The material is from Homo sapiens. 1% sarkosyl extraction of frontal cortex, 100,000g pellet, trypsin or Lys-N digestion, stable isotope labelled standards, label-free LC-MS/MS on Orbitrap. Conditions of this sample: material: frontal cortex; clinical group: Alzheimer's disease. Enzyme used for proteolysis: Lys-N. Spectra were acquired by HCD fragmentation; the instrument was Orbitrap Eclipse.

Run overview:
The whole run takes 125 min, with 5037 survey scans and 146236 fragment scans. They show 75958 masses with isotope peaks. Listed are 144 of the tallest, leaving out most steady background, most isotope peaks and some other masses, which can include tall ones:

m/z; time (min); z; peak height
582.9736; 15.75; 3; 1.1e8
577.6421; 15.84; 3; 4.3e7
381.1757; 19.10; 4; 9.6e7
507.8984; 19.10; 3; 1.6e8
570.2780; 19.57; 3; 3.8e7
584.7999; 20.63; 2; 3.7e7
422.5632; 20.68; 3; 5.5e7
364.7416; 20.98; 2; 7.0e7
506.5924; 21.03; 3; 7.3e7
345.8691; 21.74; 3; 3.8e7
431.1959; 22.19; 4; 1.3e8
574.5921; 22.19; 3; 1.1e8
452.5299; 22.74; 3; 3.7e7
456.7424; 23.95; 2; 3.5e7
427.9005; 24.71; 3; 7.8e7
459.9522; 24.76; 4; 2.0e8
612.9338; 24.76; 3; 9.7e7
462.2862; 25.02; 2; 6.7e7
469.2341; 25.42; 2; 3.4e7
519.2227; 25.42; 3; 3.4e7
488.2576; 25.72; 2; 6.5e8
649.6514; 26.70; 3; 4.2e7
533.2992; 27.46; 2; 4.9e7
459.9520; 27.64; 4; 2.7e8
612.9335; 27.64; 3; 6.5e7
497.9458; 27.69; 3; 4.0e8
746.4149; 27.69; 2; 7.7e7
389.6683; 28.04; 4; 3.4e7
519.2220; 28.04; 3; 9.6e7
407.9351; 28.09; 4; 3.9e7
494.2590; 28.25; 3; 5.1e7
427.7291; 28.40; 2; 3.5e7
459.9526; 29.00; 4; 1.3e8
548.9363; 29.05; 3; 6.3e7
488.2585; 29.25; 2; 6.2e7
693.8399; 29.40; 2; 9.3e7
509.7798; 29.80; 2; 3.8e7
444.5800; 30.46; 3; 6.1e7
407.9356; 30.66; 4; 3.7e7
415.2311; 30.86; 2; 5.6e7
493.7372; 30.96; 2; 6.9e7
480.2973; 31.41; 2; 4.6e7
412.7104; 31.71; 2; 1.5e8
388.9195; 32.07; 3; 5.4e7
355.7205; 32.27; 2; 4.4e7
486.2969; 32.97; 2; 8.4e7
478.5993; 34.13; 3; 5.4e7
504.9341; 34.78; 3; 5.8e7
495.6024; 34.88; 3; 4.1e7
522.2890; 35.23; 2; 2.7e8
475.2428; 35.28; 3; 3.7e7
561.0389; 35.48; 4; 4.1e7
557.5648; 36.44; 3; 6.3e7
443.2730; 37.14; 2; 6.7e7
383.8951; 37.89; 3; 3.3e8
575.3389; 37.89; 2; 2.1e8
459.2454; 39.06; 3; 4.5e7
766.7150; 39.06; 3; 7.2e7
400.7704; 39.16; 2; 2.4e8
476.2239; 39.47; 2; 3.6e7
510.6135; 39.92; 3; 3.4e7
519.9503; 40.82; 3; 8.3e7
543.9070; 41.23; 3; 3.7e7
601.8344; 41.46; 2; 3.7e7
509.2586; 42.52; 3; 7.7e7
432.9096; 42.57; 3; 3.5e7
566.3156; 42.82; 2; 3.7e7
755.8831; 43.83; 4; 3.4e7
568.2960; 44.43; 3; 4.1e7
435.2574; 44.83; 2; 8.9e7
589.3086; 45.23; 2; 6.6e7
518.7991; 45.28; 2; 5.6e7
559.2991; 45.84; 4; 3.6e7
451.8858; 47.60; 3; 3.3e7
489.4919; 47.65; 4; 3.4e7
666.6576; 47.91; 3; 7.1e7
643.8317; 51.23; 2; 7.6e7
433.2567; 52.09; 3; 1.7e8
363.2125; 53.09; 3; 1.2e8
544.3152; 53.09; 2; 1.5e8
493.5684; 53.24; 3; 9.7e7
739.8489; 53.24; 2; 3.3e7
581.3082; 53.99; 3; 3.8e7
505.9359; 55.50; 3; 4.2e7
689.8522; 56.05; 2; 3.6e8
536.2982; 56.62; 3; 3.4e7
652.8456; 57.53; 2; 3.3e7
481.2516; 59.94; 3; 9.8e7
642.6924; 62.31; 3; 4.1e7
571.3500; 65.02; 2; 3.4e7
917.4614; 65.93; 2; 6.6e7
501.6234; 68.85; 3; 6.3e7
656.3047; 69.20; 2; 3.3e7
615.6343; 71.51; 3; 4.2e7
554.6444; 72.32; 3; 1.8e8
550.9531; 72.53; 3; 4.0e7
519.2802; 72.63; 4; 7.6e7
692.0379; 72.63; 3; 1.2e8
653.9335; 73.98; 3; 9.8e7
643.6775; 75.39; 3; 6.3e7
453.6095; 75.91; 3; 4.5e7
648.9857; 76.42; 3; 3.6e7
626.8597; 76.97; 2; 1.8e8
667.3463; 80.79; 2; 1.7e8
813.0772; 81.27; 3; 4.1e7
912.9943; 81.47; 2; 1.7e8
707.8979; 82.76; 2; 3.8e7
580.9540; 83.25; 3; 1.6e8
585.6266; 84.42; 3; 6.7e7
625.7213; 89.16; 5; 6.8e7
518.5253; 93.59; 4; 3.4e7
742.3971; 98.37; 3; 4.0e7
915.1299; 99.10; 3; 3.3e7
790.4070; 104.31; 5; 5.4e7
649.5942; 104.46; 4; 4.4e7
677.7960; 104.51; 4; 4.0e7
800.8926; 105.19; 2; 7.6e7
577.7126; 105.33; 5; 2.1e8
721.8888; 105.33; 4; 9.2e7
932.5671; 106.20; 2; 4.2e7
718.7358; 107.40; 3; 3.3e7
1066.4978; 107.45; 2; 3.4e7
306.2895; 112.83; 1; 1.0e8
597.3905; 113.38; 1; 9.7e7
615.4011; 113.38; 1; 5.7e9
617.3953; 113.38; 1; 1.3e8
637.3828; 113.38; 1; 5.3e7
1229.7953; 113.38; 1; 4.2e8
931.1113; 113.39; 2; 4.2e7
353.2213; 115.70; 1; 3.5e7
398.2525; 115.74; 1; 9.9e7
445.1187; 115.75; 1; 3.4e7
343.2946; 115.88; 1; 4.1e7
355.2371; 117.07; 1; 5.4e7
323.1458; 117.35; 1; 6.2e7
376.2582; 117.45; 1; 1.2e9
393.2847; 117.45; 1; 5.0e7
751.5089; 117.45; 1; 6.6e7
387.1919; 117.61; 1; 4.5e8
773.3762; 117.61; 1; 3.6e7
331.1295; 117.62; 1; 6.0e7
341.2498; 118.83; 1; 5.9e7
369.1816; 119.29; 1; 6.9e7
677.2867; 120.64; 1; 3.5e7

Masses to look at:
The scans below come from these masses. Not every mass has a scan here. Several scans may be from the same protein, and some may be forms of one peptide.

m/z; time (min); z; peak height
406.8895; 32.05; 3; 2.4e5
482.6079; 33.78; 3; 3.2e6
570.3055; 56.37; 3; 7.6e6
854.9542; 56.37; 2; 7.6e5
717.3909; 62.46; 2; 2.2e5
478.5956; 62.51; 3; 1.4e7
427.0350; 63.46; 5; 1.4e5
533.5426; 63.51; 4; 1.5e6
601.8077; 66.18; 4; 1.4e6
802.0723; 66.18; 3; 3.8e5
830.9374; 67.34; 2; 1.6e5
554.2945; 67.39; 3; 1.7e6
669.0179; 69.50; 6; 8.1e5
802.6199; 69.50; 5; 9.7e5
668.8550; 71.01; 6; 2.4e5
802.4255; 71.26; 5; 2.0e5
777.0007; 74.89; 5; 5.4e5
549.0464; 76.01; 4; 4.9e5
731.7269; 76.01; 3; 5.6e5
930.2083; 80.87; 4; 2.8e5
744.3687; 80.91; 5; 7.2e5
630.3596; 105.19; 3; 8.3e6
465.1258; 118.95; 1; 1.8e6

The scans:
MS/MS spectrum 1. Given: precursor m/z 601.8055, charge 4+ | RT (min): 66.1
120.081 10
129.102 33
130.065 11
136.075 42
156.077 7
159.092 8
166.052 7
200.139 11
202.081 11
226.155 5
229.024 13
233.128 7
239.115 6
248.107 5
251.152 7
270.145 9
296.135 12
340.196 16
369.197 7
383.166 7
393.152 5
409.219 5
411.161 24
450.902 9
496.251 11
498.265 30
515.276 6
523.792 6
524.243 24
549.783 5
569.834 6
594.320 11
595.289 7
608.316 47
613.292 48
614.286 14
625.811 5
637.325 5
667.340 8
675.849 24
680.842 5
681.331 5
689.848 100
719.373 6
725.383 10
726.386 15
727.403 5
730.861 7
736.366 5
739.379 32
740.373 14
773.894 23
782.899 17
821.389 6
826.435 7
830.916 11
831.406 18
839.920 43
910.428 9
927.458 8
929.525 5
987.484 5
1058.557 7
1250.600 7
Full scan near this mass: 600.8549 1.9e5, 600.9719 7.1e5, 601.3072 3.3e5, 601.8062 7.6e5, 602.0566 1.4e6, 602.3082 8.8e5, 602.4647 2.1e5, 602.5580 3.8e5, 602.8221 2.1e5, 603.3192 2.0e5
Best match: KPYSSGGPRVWYVSNIDGTHIA - 0.90
Peak labels:
Y immonium	136.08
W immonium	159.09
SN internal	202.08
b2	226.16
TH internal	239.12
GTH internal	296.14
y3	340.20
GTHI internal	409.22
DGTH internal	411.16
y5	498.27
b10++	515.28
y11++	595.29
b11++	608.32
y6	613.29
b12-H2O++	680.84
b12-NH3++	681.33
b12++	689.85
y7	726.39
b13-NH3++	730.86
b13++	739.38
b14-H2O++	773.89
b14++	782.90
b15-H2O++	830.92
b15-NH3++	831.41
b15++	839.92
y9-NH3	910.43
y9	927.46

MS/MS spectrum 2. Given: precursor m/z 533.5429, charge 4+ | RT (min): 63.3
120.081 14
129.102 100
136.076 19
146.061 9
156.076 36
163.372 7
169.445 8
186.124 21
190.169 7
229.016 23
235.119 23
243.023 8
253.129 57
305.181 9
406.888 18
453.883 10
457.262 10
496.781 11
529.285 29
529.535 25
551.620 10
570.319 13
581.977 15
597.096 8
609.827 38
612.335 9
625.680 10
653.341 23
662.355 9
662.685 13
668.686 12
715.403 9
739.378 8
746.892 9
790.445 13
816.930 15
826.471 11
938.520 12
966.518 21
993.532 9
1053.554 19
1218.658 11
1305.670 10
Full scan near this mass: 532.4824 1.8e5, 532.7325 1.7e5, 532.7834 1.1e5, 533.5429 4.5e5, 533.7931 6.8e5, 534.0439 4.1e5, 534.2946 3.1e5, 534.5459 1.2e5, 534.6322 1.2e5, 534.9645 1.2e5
Best match: KELQAAGKSPEDLERLLPH - 0.90
Peak labels:
y1	156.08
y2-H2O	235.12
y2	253.13
y10+++	406.89
b9++	457.26
y8++	496.78
parent-NH3++++	529.29
parent-NH3++++ isotope	529.54
b15+++	551.62
b5	570.32
y10++	609.83
y11++	653.34
y15++	816.93
b8	826.47
b10-NH3	993.53
y10	1218.66
y11	1305.67

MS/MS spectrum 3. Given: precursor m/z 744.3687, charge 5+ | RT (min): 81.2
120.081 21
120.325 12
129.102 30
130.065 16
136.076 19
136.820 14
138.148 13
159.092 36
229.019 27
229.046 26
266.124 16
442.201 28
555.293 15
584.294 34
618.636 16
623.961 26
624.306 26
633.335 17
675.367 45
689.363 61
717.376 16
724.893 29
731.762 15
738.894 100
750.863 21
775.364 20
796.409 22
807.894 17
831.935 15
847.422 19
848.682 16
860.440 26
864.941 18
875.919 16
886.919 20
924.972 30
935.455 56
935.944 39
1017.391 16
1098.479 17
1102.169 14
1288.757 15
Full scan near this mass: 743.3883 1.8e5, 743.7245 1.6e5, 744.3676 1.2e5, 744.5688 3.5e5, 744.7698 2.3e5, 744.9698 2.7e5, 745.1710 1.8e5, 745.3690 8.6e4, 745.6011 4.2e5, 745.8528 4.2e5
Best match: KSGTRVDHQTGPIVWGEPGTN(+0.98)GQHAFYQLIHQGT - 0.55; KSGTRVDHQTGPIVWGEPGTNGQ(+0.98)HAFYQLIHQGT - 0.15; KSGTRVDHQTGPIVWGEPGTNGQHAFYQ(+0.98)LIHQGT - 0.15
Peak labels under the best match:
F immonium	120.08
Y immonium	136.08
W immonium	159.09
HQ internal	266.12
y4	442.20
y5	555.29
b11++	584.29
y17+++	623.96
b12-NH3++	624.31
b13++	689.36
b14++	738.89
y14++	807.89
b15++	831.94
b16++	860.44
y16++	886.92
b17++	924.97
y17++	935.46

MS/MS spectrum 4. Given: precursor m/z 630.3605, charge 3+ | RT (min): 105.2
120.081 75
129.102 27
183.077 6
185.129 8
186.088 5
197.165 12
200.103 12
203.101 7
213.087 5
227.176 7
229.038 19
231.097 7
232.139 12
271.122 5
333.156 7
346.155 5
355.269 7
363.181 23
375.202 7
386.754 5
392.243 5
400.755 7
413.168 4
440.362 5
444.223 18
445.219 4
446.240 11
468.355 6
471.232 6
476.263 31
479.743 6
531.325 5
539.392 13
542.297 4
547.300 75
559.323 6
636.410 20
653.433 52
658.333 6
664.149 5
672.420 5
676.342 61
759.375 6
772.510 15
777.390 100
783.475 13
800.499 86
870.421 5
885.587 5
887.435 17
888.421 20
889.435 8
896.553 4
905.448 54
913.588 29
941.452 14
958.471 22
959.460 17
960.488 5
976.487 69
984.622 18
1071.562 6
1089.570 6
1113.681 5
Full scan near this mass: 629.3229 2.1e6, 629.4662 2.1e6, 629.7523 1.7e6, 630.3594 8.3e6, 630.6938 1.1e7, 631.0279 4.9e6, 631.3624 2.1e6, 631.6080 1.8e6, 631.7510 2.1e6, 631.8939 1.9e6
Best match: KILLANFLAQTEALMRG - 0.99
Peak labels:
F immonium	120.08
LA internal	185.13
AN internal	186.09
AQ internal	200.10
TE-CO internal	203.10
TE-H2O internal	213.09
IL internal	227.18
TE internal	231.10
y2	232.14
ANF internal	333.16
y3-NH3	346.16
b3	355.27
y3	363.18
NFL internal	375.20
b7-NH3++	392.24
b7++	400.76
a4	440.36
y8-H2O++	444.22
LANF internal	446.24
b4	468.36
y4	476.26
y9-H2O++	479.74
b5	539.39
y5	547.30
b6-NH3	636.41
b6	653.43
y6-H2O	658.33
y6	676.34
y7-H2O	759.38
a7	772.51
y7	777.39
b7-NH3	783.48
b7	800.50
a8	885.59
y8-H2O	887.44
y8-NH3	888.42
b8-NH3	896.55
y8	905.45
b8	913.59
y9-H2O	958.47
y9-NH3	959.46
y9	976.49
b9	984.62
y10-H2O	1071.56
y10	1089.57

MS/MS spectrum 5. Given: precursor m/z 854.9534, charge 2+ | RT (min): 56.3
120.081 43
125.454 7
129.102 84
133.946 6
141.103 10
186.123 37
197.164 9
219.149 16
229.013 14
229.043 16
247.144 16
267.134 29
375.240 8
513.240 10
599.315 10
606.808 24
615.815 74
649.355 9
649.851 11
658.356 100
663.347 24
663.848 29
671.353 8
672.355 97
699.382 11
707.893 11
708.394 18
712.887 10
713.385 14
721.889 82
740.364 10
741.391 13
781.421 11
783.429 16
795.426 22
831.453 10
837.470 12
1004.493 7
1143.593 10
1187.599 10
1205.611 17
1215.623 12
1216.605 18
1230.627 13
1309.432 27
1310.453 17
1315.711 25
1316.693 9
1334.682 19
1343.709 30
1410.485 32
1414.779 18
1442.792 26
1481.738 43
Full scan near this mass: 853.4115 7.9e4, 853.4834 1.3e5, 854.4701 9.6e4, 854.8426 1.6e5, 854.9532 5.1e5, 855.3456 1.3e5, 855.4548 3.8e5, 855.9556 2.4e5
Best match: KVFEGNRPTNSIVFT - 0.99
Peak labels:
F immonium	120.08
VF-CO internal	219.15
VF internal	247.14
y2	267.13
b3	375.24
b11-H2O++	606.81
b11++	615.82
b12-NH3++	663.85
b12++	672.36
b13-H2O++	712.89
b13-NH3++	713.39
b13++	721.89
y7	781.42
b14++	795.43
b7	831.45
b10	1143.59
b11	1230.63
a12	1315.71
y12	1334.68
b12	1343.71
a13	1414.78
b13	1442.79
y13	1481.74

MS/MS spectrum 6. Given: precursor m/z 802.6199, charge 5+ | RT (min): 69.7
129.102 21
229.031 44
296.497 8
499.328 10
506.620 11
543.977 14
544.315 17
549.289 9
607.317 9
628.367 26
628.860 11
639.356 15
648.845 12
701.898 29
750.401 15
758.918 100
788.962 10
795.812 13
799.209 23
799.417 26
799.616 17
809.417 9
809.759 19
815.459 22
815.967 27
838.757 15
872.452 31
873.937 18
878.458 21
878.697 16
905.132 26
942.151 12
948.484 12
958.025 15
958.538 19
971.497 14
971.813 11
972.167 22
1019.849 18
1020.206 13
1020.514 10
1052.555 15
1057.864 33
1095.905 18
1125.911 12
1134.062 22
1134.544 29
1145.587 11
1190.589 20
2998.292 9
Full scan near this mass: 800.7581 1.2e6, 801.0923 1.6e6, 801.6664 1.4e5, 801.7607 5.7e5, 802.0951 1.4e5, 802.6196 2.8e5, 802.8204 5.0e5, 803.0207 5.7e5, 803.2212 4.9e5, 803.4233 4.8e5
Best match: KKIEPELDGSAQVTSHDASTN(+0.98)GLINFIKQQREARVQ - 0.80
Peak labels:
b2++	129.10
b4	499.33
y13+++	543.98
y13+++ isotope	544.32
b10++	549.29
y10++	628.37
b12++	648.85
y11++	701.90
y12-NH3++	750.40
y12++	758.92
parent-NH3^5	799.21
y21+++	809.42
y13++	815.46
y13++ isotope	815.97
y24+++	905.13
y16++	958.03
y26+++	971.50
y29+++	1057.86
b22++	1134.06
b23++	1190.59

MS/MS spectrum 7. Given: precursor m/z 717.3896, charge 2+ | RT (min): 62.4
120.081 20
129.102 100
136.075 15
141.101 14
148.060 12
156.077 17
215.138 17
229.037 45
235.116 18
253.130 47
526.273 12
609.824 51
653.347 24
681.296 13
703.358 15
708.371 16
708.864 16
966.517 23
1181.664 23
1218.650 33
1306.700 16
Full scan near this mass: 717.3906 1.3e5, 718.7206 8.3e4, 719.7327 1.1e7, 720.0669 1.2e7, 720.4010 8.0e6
Relative to scan 2, this peptide measures about 697.38 Da lighter. Shared peaks include scan 2's y1, y2, y10, y10++ and y11++.
Best match: KSPEDLERLLPH - 0.90
Peak labels:
y1	156.08
y2	253.13
b9-NH3++	526.27
y10++	609.82
y11++	653.35
b10	1181.66
y10	1218.65

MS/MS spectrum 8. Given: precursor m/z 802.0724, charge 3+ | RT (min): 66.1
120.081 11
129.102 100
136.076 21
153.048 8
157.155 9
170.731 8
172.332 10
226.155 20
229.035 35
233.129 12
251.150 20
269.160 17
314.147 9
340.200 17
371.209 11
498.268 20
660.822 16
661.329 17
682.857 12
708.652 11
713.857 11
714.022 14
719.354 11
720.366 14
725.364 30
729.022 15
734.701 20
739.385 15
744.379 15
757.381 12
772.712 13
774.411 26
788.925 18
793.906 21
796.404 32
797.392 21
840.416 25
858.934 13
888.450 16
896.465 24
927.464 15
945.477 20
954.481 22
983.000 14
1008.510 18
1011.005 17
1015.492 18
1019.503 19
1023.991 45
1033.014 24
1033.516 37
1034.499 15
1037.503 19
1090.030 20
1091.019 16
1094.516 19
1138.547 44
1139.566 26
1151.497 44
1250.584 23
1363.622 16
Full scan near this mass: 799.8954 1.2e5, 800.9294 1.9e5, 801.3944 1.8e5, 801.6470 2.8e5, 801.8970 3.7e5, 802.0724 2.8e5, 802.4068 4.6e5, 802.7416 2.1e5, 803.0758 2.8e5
The same neutral mass as scan 1, at another charge and at about the same time. Recurring here: that scan's b2, b13++, y3, y5 and y9.
Best match: KPYSSGGPRVWYVSNIDGTHIA - 0.90
Peak labels:
Y immonium	136.08
b2	226.16
y3	340.20
b3-H2O	371.21
y5	498.27
b13++	739.39
parent-NH3+++	796.40
y8	840.42
b16++	896.47
y9	927.46
b17-NH3++	945.48
y19++	1008.51
b19++	1033.01
b19++ isotope	1033.52
y20++	1090.03
y21++	1138.55

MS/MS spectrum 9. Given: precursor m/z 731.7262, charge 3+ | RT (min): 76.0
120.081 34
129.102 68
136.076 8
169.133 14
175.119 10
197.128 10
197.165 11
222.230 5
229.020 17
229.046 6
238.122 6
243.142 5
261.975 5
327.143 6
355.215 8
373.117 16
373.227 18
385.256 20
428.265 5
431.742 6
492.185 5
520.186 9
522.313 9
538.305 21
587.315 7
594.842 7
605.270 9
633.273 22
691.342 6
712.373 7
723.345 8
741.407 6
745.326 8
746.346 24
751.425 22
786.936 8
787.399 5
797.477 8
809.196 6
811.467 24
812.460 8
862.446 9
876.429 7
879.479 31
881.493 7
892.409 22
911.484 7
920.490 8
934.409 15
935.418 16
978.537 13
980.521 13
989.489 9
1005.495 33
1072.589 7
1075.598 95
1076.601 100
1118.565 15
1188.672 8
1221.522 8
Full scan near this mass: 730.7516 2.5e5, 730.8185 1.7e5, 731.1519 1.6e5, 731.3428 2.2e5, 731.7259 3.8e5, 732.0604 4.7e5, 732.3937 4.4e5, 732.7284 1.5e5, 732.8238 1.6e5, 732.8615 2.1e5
Best match: KMIPC(+57.02)DFLIPVQTQHPIR - 0.99
Peak labels:
F immonium	120.08
PV-CO internal	169.13
y1	175.12
PV internal	197.13
b3-H2O	355.22
PC(+57.02)D internal	373.12
b3	373.23
y3	385.26
PC(+57.02)DF internal	520.19
y4	522.31
y9++	538.31
y10++	594.84
PC(+57.02)DFL internal	633.27
b6	745.33
y6	751.43
y14++	862.45
y7	879.48
b7	892.41
y8	978.54
b8	1005.50
y9	1075.60
y9 isotope	1076.60
b9	1118.57
y10	1188.67

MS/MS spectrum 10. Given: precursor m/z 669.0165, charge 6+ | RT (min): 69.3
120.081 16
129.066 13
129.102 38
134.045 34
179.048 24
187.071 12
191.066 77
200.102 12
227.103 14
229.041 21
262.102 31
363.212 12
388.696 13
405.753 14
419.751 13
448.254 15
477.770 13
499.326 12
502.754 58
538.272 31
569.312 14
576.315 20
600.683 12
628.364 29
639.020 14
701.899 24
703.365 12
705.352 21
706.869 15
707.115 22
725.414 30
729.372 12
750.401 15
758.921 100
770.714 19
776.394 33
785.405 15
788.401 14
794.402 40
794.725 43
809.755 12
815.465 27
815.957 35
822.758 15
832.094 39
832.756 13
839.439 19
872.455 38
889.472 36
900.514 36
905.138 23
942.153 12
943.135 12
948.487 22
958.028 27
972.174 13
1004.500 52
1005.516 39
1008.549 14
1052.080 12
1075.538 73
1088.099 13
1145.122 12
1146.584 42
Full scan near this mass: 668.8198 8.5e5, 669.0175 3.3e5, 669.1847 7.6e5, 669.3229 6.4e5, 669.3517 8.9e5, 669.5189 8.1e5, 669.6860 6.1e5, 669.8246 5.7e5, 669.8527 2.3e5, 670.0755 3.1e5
Best match: KKIEPELDGSAQVTSHDASTN(+0.98)GLINFIKQQREARVQ - 0.90
Peak labels:
F immonium	120.08
y1-H2O	129.07
b2++	129.10
b6++	363.21
b7++	419.75
b4	499.33
y15+++	600.68
y10++	628.36
y16+++	639.02
y11++	701.90
b6	725.41
y12-NH3++	750.40
y12++	758.92
y13++	815.47
y15++	900.51
y24+++	905.14
y16++	958.03
y17++	1008.55
y18++	1052.08

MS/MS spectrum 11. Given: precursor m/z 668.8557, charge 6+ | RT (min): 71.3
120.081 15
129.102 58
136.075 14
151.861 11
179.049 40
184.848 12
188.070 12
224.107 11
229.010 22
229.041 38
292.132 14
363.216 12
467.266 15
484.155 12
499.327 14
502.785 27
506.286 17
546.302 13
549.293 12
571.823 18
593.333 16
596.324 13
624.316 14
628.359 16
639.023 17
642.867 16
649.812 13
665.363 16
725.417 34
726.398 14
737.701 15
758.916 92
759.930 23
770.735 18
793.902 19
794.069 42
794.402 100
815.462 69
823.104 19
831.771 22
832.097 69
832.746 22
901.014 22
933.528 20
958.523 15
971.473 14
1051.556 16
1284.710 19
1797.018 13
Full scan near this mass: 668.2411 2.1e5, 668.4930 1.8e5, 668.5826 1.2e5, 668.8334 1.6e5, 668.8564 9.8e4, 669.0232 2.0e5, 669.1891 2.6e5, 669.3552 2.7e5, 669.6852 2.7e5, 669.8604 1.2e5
Relative to scan 10, this peptide measures about 0.96 Da lighter. Shared peaks include that scan's b2++, b4, b6, b6++, y10++, y12++ and y13++.
Best match: KKIEPELDGSAQVTSHDASTNGLINFIKQQREARVQ - 0.90
Peak labels:
F immonium	120.08
b2++	129.10
b6++	363.22
b4	499.33
y12+++	506.29
b10++	549.29
y9++	571.82
y10++	628.36
b6	725.42
y12++	758.92
y13++	815.46
y18++	1051.56

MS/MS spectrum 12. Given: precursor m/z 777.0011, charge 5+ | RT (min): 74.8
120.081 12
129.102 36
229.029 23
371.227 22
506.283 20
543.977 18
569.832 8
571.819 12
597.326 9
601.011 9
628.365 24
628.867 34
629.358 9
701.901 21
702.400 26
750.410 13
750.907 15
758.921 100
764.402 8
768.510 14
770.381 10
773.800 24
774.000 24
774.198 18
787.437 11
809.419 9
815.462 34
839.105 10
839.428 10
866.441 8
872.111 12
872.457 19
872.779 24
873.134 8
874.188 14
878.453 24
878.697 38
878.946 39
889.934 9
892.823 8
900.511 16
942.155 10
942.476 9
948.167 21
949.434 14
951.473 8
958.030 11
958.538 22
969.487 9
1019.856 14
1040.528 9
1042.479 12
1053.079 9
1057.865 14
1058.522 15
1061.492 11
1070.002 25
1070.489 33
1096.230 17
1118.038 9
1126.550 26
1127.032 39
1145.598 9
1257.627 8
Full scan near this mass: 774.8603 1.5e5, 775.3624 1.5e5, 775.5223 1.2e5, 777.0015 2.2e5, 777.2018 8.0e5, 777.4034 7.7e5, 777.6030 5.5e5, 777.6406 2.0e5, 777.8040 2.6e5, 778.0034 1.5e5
Against scan 10, the neutral mass is about 128.09 Da lighter. Recurring here: that scan's y10++, y11++, y12++, y13++, y15++ and y16++. Shifted by that mass: that scan's b6 to 597.33 (b5 here).
Best match: KIEPELDGSAQVTSHDASTN(+0.98)GLINFIKQQREARVQ - 0.90
Peak labels:
F immonium	120.08
b3	371.23
y12+++	506.28
y13+++	543.98
y9++	571.82
b5	597.33
y10++	628.37
y10++ isotope	628.87
y11++	701.90
y11++ isotope	702.40
y12-NH3++	750.41
y12-NH3++ isotope	750.91
y12++	758.92
y21+++	809.42
y13++	815.46
y23+++	872.11
b17++	889.93
y15++	900.51
b9-H2O	951.47
y16++	958.03
y16++ isotope	958.54
b9	969.49
b10	1040.53
y29+++	1057.87
b21-NH3++	1061.49
b21++	1070.00
b22-NH3++	1118.04
b22++	1126.55

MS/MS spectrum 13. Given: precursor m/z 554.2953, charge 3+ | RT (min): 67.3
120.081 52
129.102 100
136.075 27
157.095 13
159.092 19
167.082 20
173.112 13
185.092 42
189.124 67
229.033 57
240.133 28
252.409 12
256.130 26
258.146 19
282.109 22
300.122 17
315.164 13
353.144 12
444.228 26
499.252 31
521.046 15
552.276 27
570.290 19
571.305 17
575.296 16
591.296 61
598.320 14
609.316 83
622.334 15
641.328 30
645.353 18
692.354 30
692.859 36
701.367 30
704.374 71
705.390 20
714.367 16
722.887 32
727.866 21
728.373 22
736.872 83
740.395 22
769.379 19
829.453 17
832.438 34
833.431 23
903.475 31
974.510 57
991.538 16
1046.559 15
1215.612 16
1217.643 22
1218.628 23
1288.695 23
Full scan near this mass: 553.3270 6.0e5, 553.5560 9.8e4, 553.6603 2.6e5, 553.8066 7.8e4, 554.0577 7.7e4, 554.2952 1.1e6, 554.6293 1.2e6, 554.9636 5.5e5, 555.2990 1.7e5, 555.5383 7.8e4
Best match: KEWFLQAAKDPSAVA - 0.99
Peak labels:
F immonium	120.08
W immonium	159.09
PS-H2O internal	167.08
PS internal	185.09
y2	189.12
b2-H2O	240.13
PSA internal	256.13
b2	258.15
DPS-H2O internal	282.11
DPS internal	300.12
b3	444.23
WFLQ internal	575.30
b4	591.30
b10++	609.32
b12-H2O++	692.35
b12-NH3++	692.86
b12++	701.37
b5	704.37
b13-H2O++	727.87
b13-NH3++	728.37
b13++	736.87
y8-H2O	740.40
y9	829.45
b6	832.44
b7	903.48
b8	974.51
b10	1217.64

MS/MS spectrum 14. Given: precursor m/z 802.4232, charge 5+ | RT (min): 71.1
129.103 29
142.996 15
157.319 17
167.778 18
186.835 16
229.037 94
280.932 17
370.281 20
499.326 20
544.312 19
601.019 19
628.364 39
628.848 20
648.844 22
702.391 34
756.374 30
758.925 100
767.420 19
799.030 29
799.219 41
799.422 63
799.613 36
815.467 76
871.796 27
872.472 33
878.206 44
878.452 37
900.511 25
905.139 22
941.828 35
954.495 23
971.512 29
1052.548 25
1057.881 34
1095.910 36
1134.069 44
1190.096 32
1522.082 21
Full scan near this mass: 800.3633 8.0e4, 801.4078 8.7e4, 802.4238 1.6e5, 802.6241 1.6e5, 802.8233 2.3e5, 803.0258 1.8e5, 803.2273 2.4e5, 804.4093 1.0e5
The same neutral mass as scan 11, at another charge and at about the same time. Shared peaks include that scan's b2++, b4, y10++, y12++ and y13++.
Best match: KKIEPELDGSAQVTSHDASTNGLINFIKQQREARVQ - 0.90
Peak labels:
b2++	129.10
b3	370.28
b4	499.33
y10++	628.36
b12++	648.84
y12++	758.93
parent-NH3^5	799.03
y13++	815.47
y23+++	871.80
y15++	900.51
b23++	1190.10

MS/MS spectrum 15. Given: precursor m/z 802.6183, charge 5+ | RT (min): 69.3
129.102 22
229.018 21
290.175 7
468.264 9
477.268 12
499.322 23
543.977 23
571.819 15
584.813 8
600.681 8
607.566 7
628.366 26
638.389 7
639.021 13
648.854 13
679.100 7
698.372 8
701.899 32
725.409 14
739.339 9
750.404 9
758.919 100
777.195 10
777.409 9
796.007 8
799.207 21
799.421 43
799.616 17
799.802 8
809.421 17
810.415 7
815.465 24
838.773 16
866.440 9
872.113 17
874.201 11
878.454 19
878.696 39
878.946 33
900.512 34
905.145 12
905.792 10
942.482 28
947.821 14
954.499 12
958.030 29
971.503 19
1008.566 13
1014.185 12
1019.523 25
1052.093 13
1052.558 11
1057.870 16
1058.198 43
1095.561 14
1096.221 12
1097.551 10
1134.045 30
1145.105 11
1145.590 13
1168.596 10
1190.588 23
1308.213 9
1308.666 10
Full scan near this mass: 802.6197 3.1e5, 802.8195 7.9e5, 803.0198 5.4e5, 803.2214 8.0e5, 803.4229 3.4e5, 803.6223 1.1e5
The same neutral mass as scan 10, at another charge and at about the same time. The peaks in common include that scan's y12++, y13++, y15++, y15+++, y16++, y16+++, y17++ and y24+++.
Best match: KKIEPELDGSAQVTSHDASTN(+0.98)GLINFIKQQREARVQ - 0.98
Peak labels:
b2++	129.10
b5-NH3++	290.18
y11+++	468.26
b8++	477.27
b4	499.32
y13+++	543.98
y9++	571.82
b11++	584.81
y15+++	600.68
y10++	628.37
y16+++	639.02
b12++	648.85
b13++	698.37
y11++	701.90
b6	725.41
y12-NH3++	750.40
y12++	758.92
parent-NH3^5	799.21
y21+++	809.42
y13++	815.47
y23+++	872.11
y15++	900.51
y24+++	905.15
y25+++	947.82
y16++	958.03
y26+++	971.50
y17++	1008.57
y28+++	1019.52
y29+++	1057.87
y29+++ isotope	1058.20
y30+++	1095.56
b22++	1134.05
y20++	1145.11
b23++	1190.59

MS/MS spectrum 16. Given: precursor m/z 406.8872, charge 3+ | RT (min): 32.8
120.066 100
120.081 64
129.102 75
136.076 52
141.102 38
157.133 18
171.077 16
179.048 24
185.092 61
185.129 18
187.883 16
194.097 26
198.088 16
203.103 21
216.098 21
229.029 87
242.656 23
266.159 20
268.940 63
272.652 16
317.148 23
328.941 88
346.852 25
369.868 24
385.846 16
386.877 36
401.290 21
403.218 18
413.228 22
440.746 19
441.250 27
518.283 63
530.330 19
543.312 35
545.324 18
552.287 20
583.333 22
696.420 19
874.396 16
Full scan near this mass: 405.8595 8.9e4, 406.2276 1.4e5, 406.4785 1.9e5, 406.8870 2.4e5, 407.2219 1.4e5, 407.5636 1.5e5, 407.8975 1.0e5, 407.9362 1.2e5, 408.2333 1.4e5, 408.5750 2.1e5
Best match: KHFVALSTNTT - 0.99
Peak labels:
y1	120.07
F immonium	120.08
y2-H2O	203.10
b2	266.16
y3-H2O	317.15
b3	413.23
b5	583.33
b6	696.42

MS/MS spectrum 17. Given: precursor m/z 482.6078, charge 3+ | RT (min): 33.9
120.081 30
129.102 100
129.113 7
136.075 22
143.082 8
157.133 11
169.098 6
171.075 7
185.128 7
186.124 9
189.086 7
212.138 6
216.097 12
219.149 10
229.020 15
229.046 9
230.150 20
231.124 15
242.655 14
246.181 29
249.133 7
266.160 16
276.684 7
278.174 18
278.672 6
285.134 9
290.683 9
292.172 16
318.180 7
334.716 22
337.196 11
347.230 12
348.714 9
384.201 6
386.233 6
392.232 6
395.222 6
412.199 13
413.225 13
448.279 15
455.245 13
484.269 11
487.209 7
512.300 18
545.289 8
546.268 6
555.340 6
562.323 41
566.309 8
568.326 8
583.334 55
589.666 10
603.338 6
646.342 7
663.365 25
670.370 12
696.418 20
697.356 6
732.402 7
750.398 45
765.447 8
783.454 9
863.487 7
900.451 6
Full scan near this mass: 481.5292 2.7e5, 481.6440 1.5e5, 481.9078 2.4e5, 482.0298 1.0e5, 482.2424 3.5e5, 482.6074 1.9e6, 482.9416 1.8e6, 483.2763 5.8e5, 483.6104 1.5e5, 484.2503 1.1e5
Against scan 16, the neutral mass is about 227.16 Da heavier. Recurring here: scan 16's b2, b3, b5 and b6. Moved by the same mass: that scan's y1 to 347.23 (y3 here).
Best match: KHFVALSTNTTKV - 0.99
Peak labels:
F immonium	120.08
AL-CO internal	157.13
ST-H2O internal	171.08
AL internal	185.13
ST internal	189.09
TK-H2O internal	212.14
TN internal	216.10
TK internal	230.15
y2	246.18
b2-NH3	249.13
b2	266.16
HF internal	285.13
b5++	292.17
FVA internal	318.18
y3	347.23
b6++	348.71
HFV internal	384.20
b7++	392.23
b3-H2O	395.22
b3	413.23
y4	448.28
HFVA internal	455.25
b4	512.30
y5-NH3	545.29
a5	555.34
y5	562.32
b5-NH3	566.31
b5	583.33
y6-NH3	646.34
y6	663.37
b6	696.42
y7-H2O	732.40
y7	750.40
b7-H2O	765.45
b7	783.45
y8	863.49

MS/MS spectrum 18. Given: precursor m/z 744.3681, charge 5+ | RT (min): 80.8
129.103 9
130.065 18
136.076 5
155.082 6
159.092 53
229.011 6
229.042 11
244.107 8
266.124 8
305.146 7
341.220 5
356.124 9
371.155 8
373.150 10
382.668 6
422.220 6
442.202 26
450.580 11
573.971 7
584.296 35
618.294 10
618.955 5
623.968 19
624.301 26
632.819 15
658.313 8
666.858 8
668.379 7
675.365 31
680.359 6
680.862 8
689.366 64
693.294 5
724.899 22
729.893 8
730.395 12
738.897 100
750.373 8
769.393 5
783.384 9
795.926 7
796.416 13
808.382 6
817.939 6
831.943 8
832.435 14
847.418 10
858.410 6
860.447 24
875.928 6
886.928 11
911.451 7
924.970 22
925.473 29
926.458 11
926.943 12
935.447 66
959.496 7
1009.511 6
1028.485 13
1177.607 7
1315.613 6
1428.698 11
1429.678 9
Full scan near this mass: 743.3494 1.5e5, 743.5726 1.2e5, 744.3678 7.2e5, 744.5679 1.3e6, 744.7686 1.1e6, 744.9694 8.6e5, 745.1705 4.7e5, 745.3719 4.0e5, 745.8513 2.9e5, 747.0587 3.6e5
Best match: KSGTRVDHQTGPIVWGEPGTN(+0.98)GQHAFYQLIHQGT - 0.95
Peak labels:
Y immonium	136.08
GP internal	155.08
W immonium	159.09
WG internal	244.11
HQ internal	266.12
y3	305.15
PGTN(+0.98) internal	371.16
WGE internal	373.15
b12+++	422.22
y4	442.20
b16+++	573.97
b11++	584.30
y17+++	623.97
b12-NH3++	624.30
b12++	632.82
y6	668.38
b13-H2O++	680.36
b13-NH3++	680.86
b13++	689.37
b14-H2O++	729.89
b14-NH3++	730.40
b14++	738.90
y13++	750.37
y7	796.42
b15++	831.94
y15++	858.41
b16++	860.45
y16++	886.93
b17++	924.97
b17++ isotope	925.47
y17-H2O++	926.46
y17-NH3++	926.94
y17++	935.45
y8	959.50
b9	1009.51
y19++	1028.49
y10	1177.61

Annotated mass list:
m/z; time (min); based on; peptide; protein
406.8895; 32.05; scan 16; KHFVALSTNTT; GPI
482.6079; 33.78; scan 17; KHFVALSTNTTKV; GPI
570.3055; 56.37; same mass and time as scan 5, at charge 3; KVFEGNRPTNSIVFT; GPI
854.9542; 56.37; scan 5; KVFEGNRPTNSIVFT; GPI
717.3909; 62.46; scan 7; KSPEDLERLLPH; GPI
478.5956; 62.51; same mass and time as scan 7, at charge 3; KSPEDLERLLPH; GPI
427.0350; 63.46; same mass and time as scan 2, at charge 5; KELQAAGKSPEDLERLLPH; GPI
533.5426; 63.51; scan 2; KELQAAGKSPEDLERLLPH; GPI
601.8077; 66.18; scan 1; KPYSSGGPRVWYVSNIDGTHIA; GPI
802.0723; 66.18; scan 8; KPYSSGGPRVWYVSNIDGTHIA; GPI
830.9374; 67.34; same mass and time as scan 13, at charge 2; KEWFLQAAKDPSAVA; GPI
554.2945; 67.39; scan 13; KEWFLQAAKDPSAVA; GPI
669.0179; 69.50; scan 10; KKIEPELDGSAQVTSHDASTN(+0.98)GLINFIKQQREARVQ; GPI
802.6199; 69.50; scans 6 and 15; KKIEPELDGSAQVTSHDASTN(+0.98)GLINFIKQQREARVQ; GPI
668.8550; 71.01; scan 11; KKIEPELDGSAQVTSHDASTNGLINFIKQQREARVQ; GPI
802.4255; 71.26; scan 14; KKIEPELDGSAQVTSHDASTNGLINFIKQQREARVQ; GPI
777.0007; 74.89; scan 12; KIEPELDGSAQVTSHDASTN(+0.98)GLINFIKQQREARVQ; GPI
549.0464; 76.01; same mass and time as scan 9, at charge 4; KMIPC(+57.02)DFLIPVQTQHPIR; GPI
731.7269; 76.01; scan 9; KMIPC(+57.02)DFLIPVQTQHPIR; GPI
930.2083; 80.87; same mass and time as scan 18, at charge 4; KSGTRVDHQTGPIVWGEPGTN(+0.98)GQHAFYQLIHQGT; GPI
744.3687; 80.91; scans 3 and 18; KSGTRVDHQTGPIVWGEPGTN(+0.98)GQHAFYQLIHQGT; GPI
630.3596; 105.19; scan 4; KILLANFLAQTEALMRG; GPI
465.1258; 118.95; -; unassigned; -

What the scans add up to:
- Scans 1, 2, 3, 4, 5, 7, 8, 9, 10, 11, 12, 13, 14, 15, 16, 17 and 18: 12 peptides of Glucose-6-phosphate isomerase (GPI, P06744). These scans cover residues 172-193, 226-253, 366-417, 423-439, 447-480 and 523-558 of its 558 residues. Scan 6 may belong here too.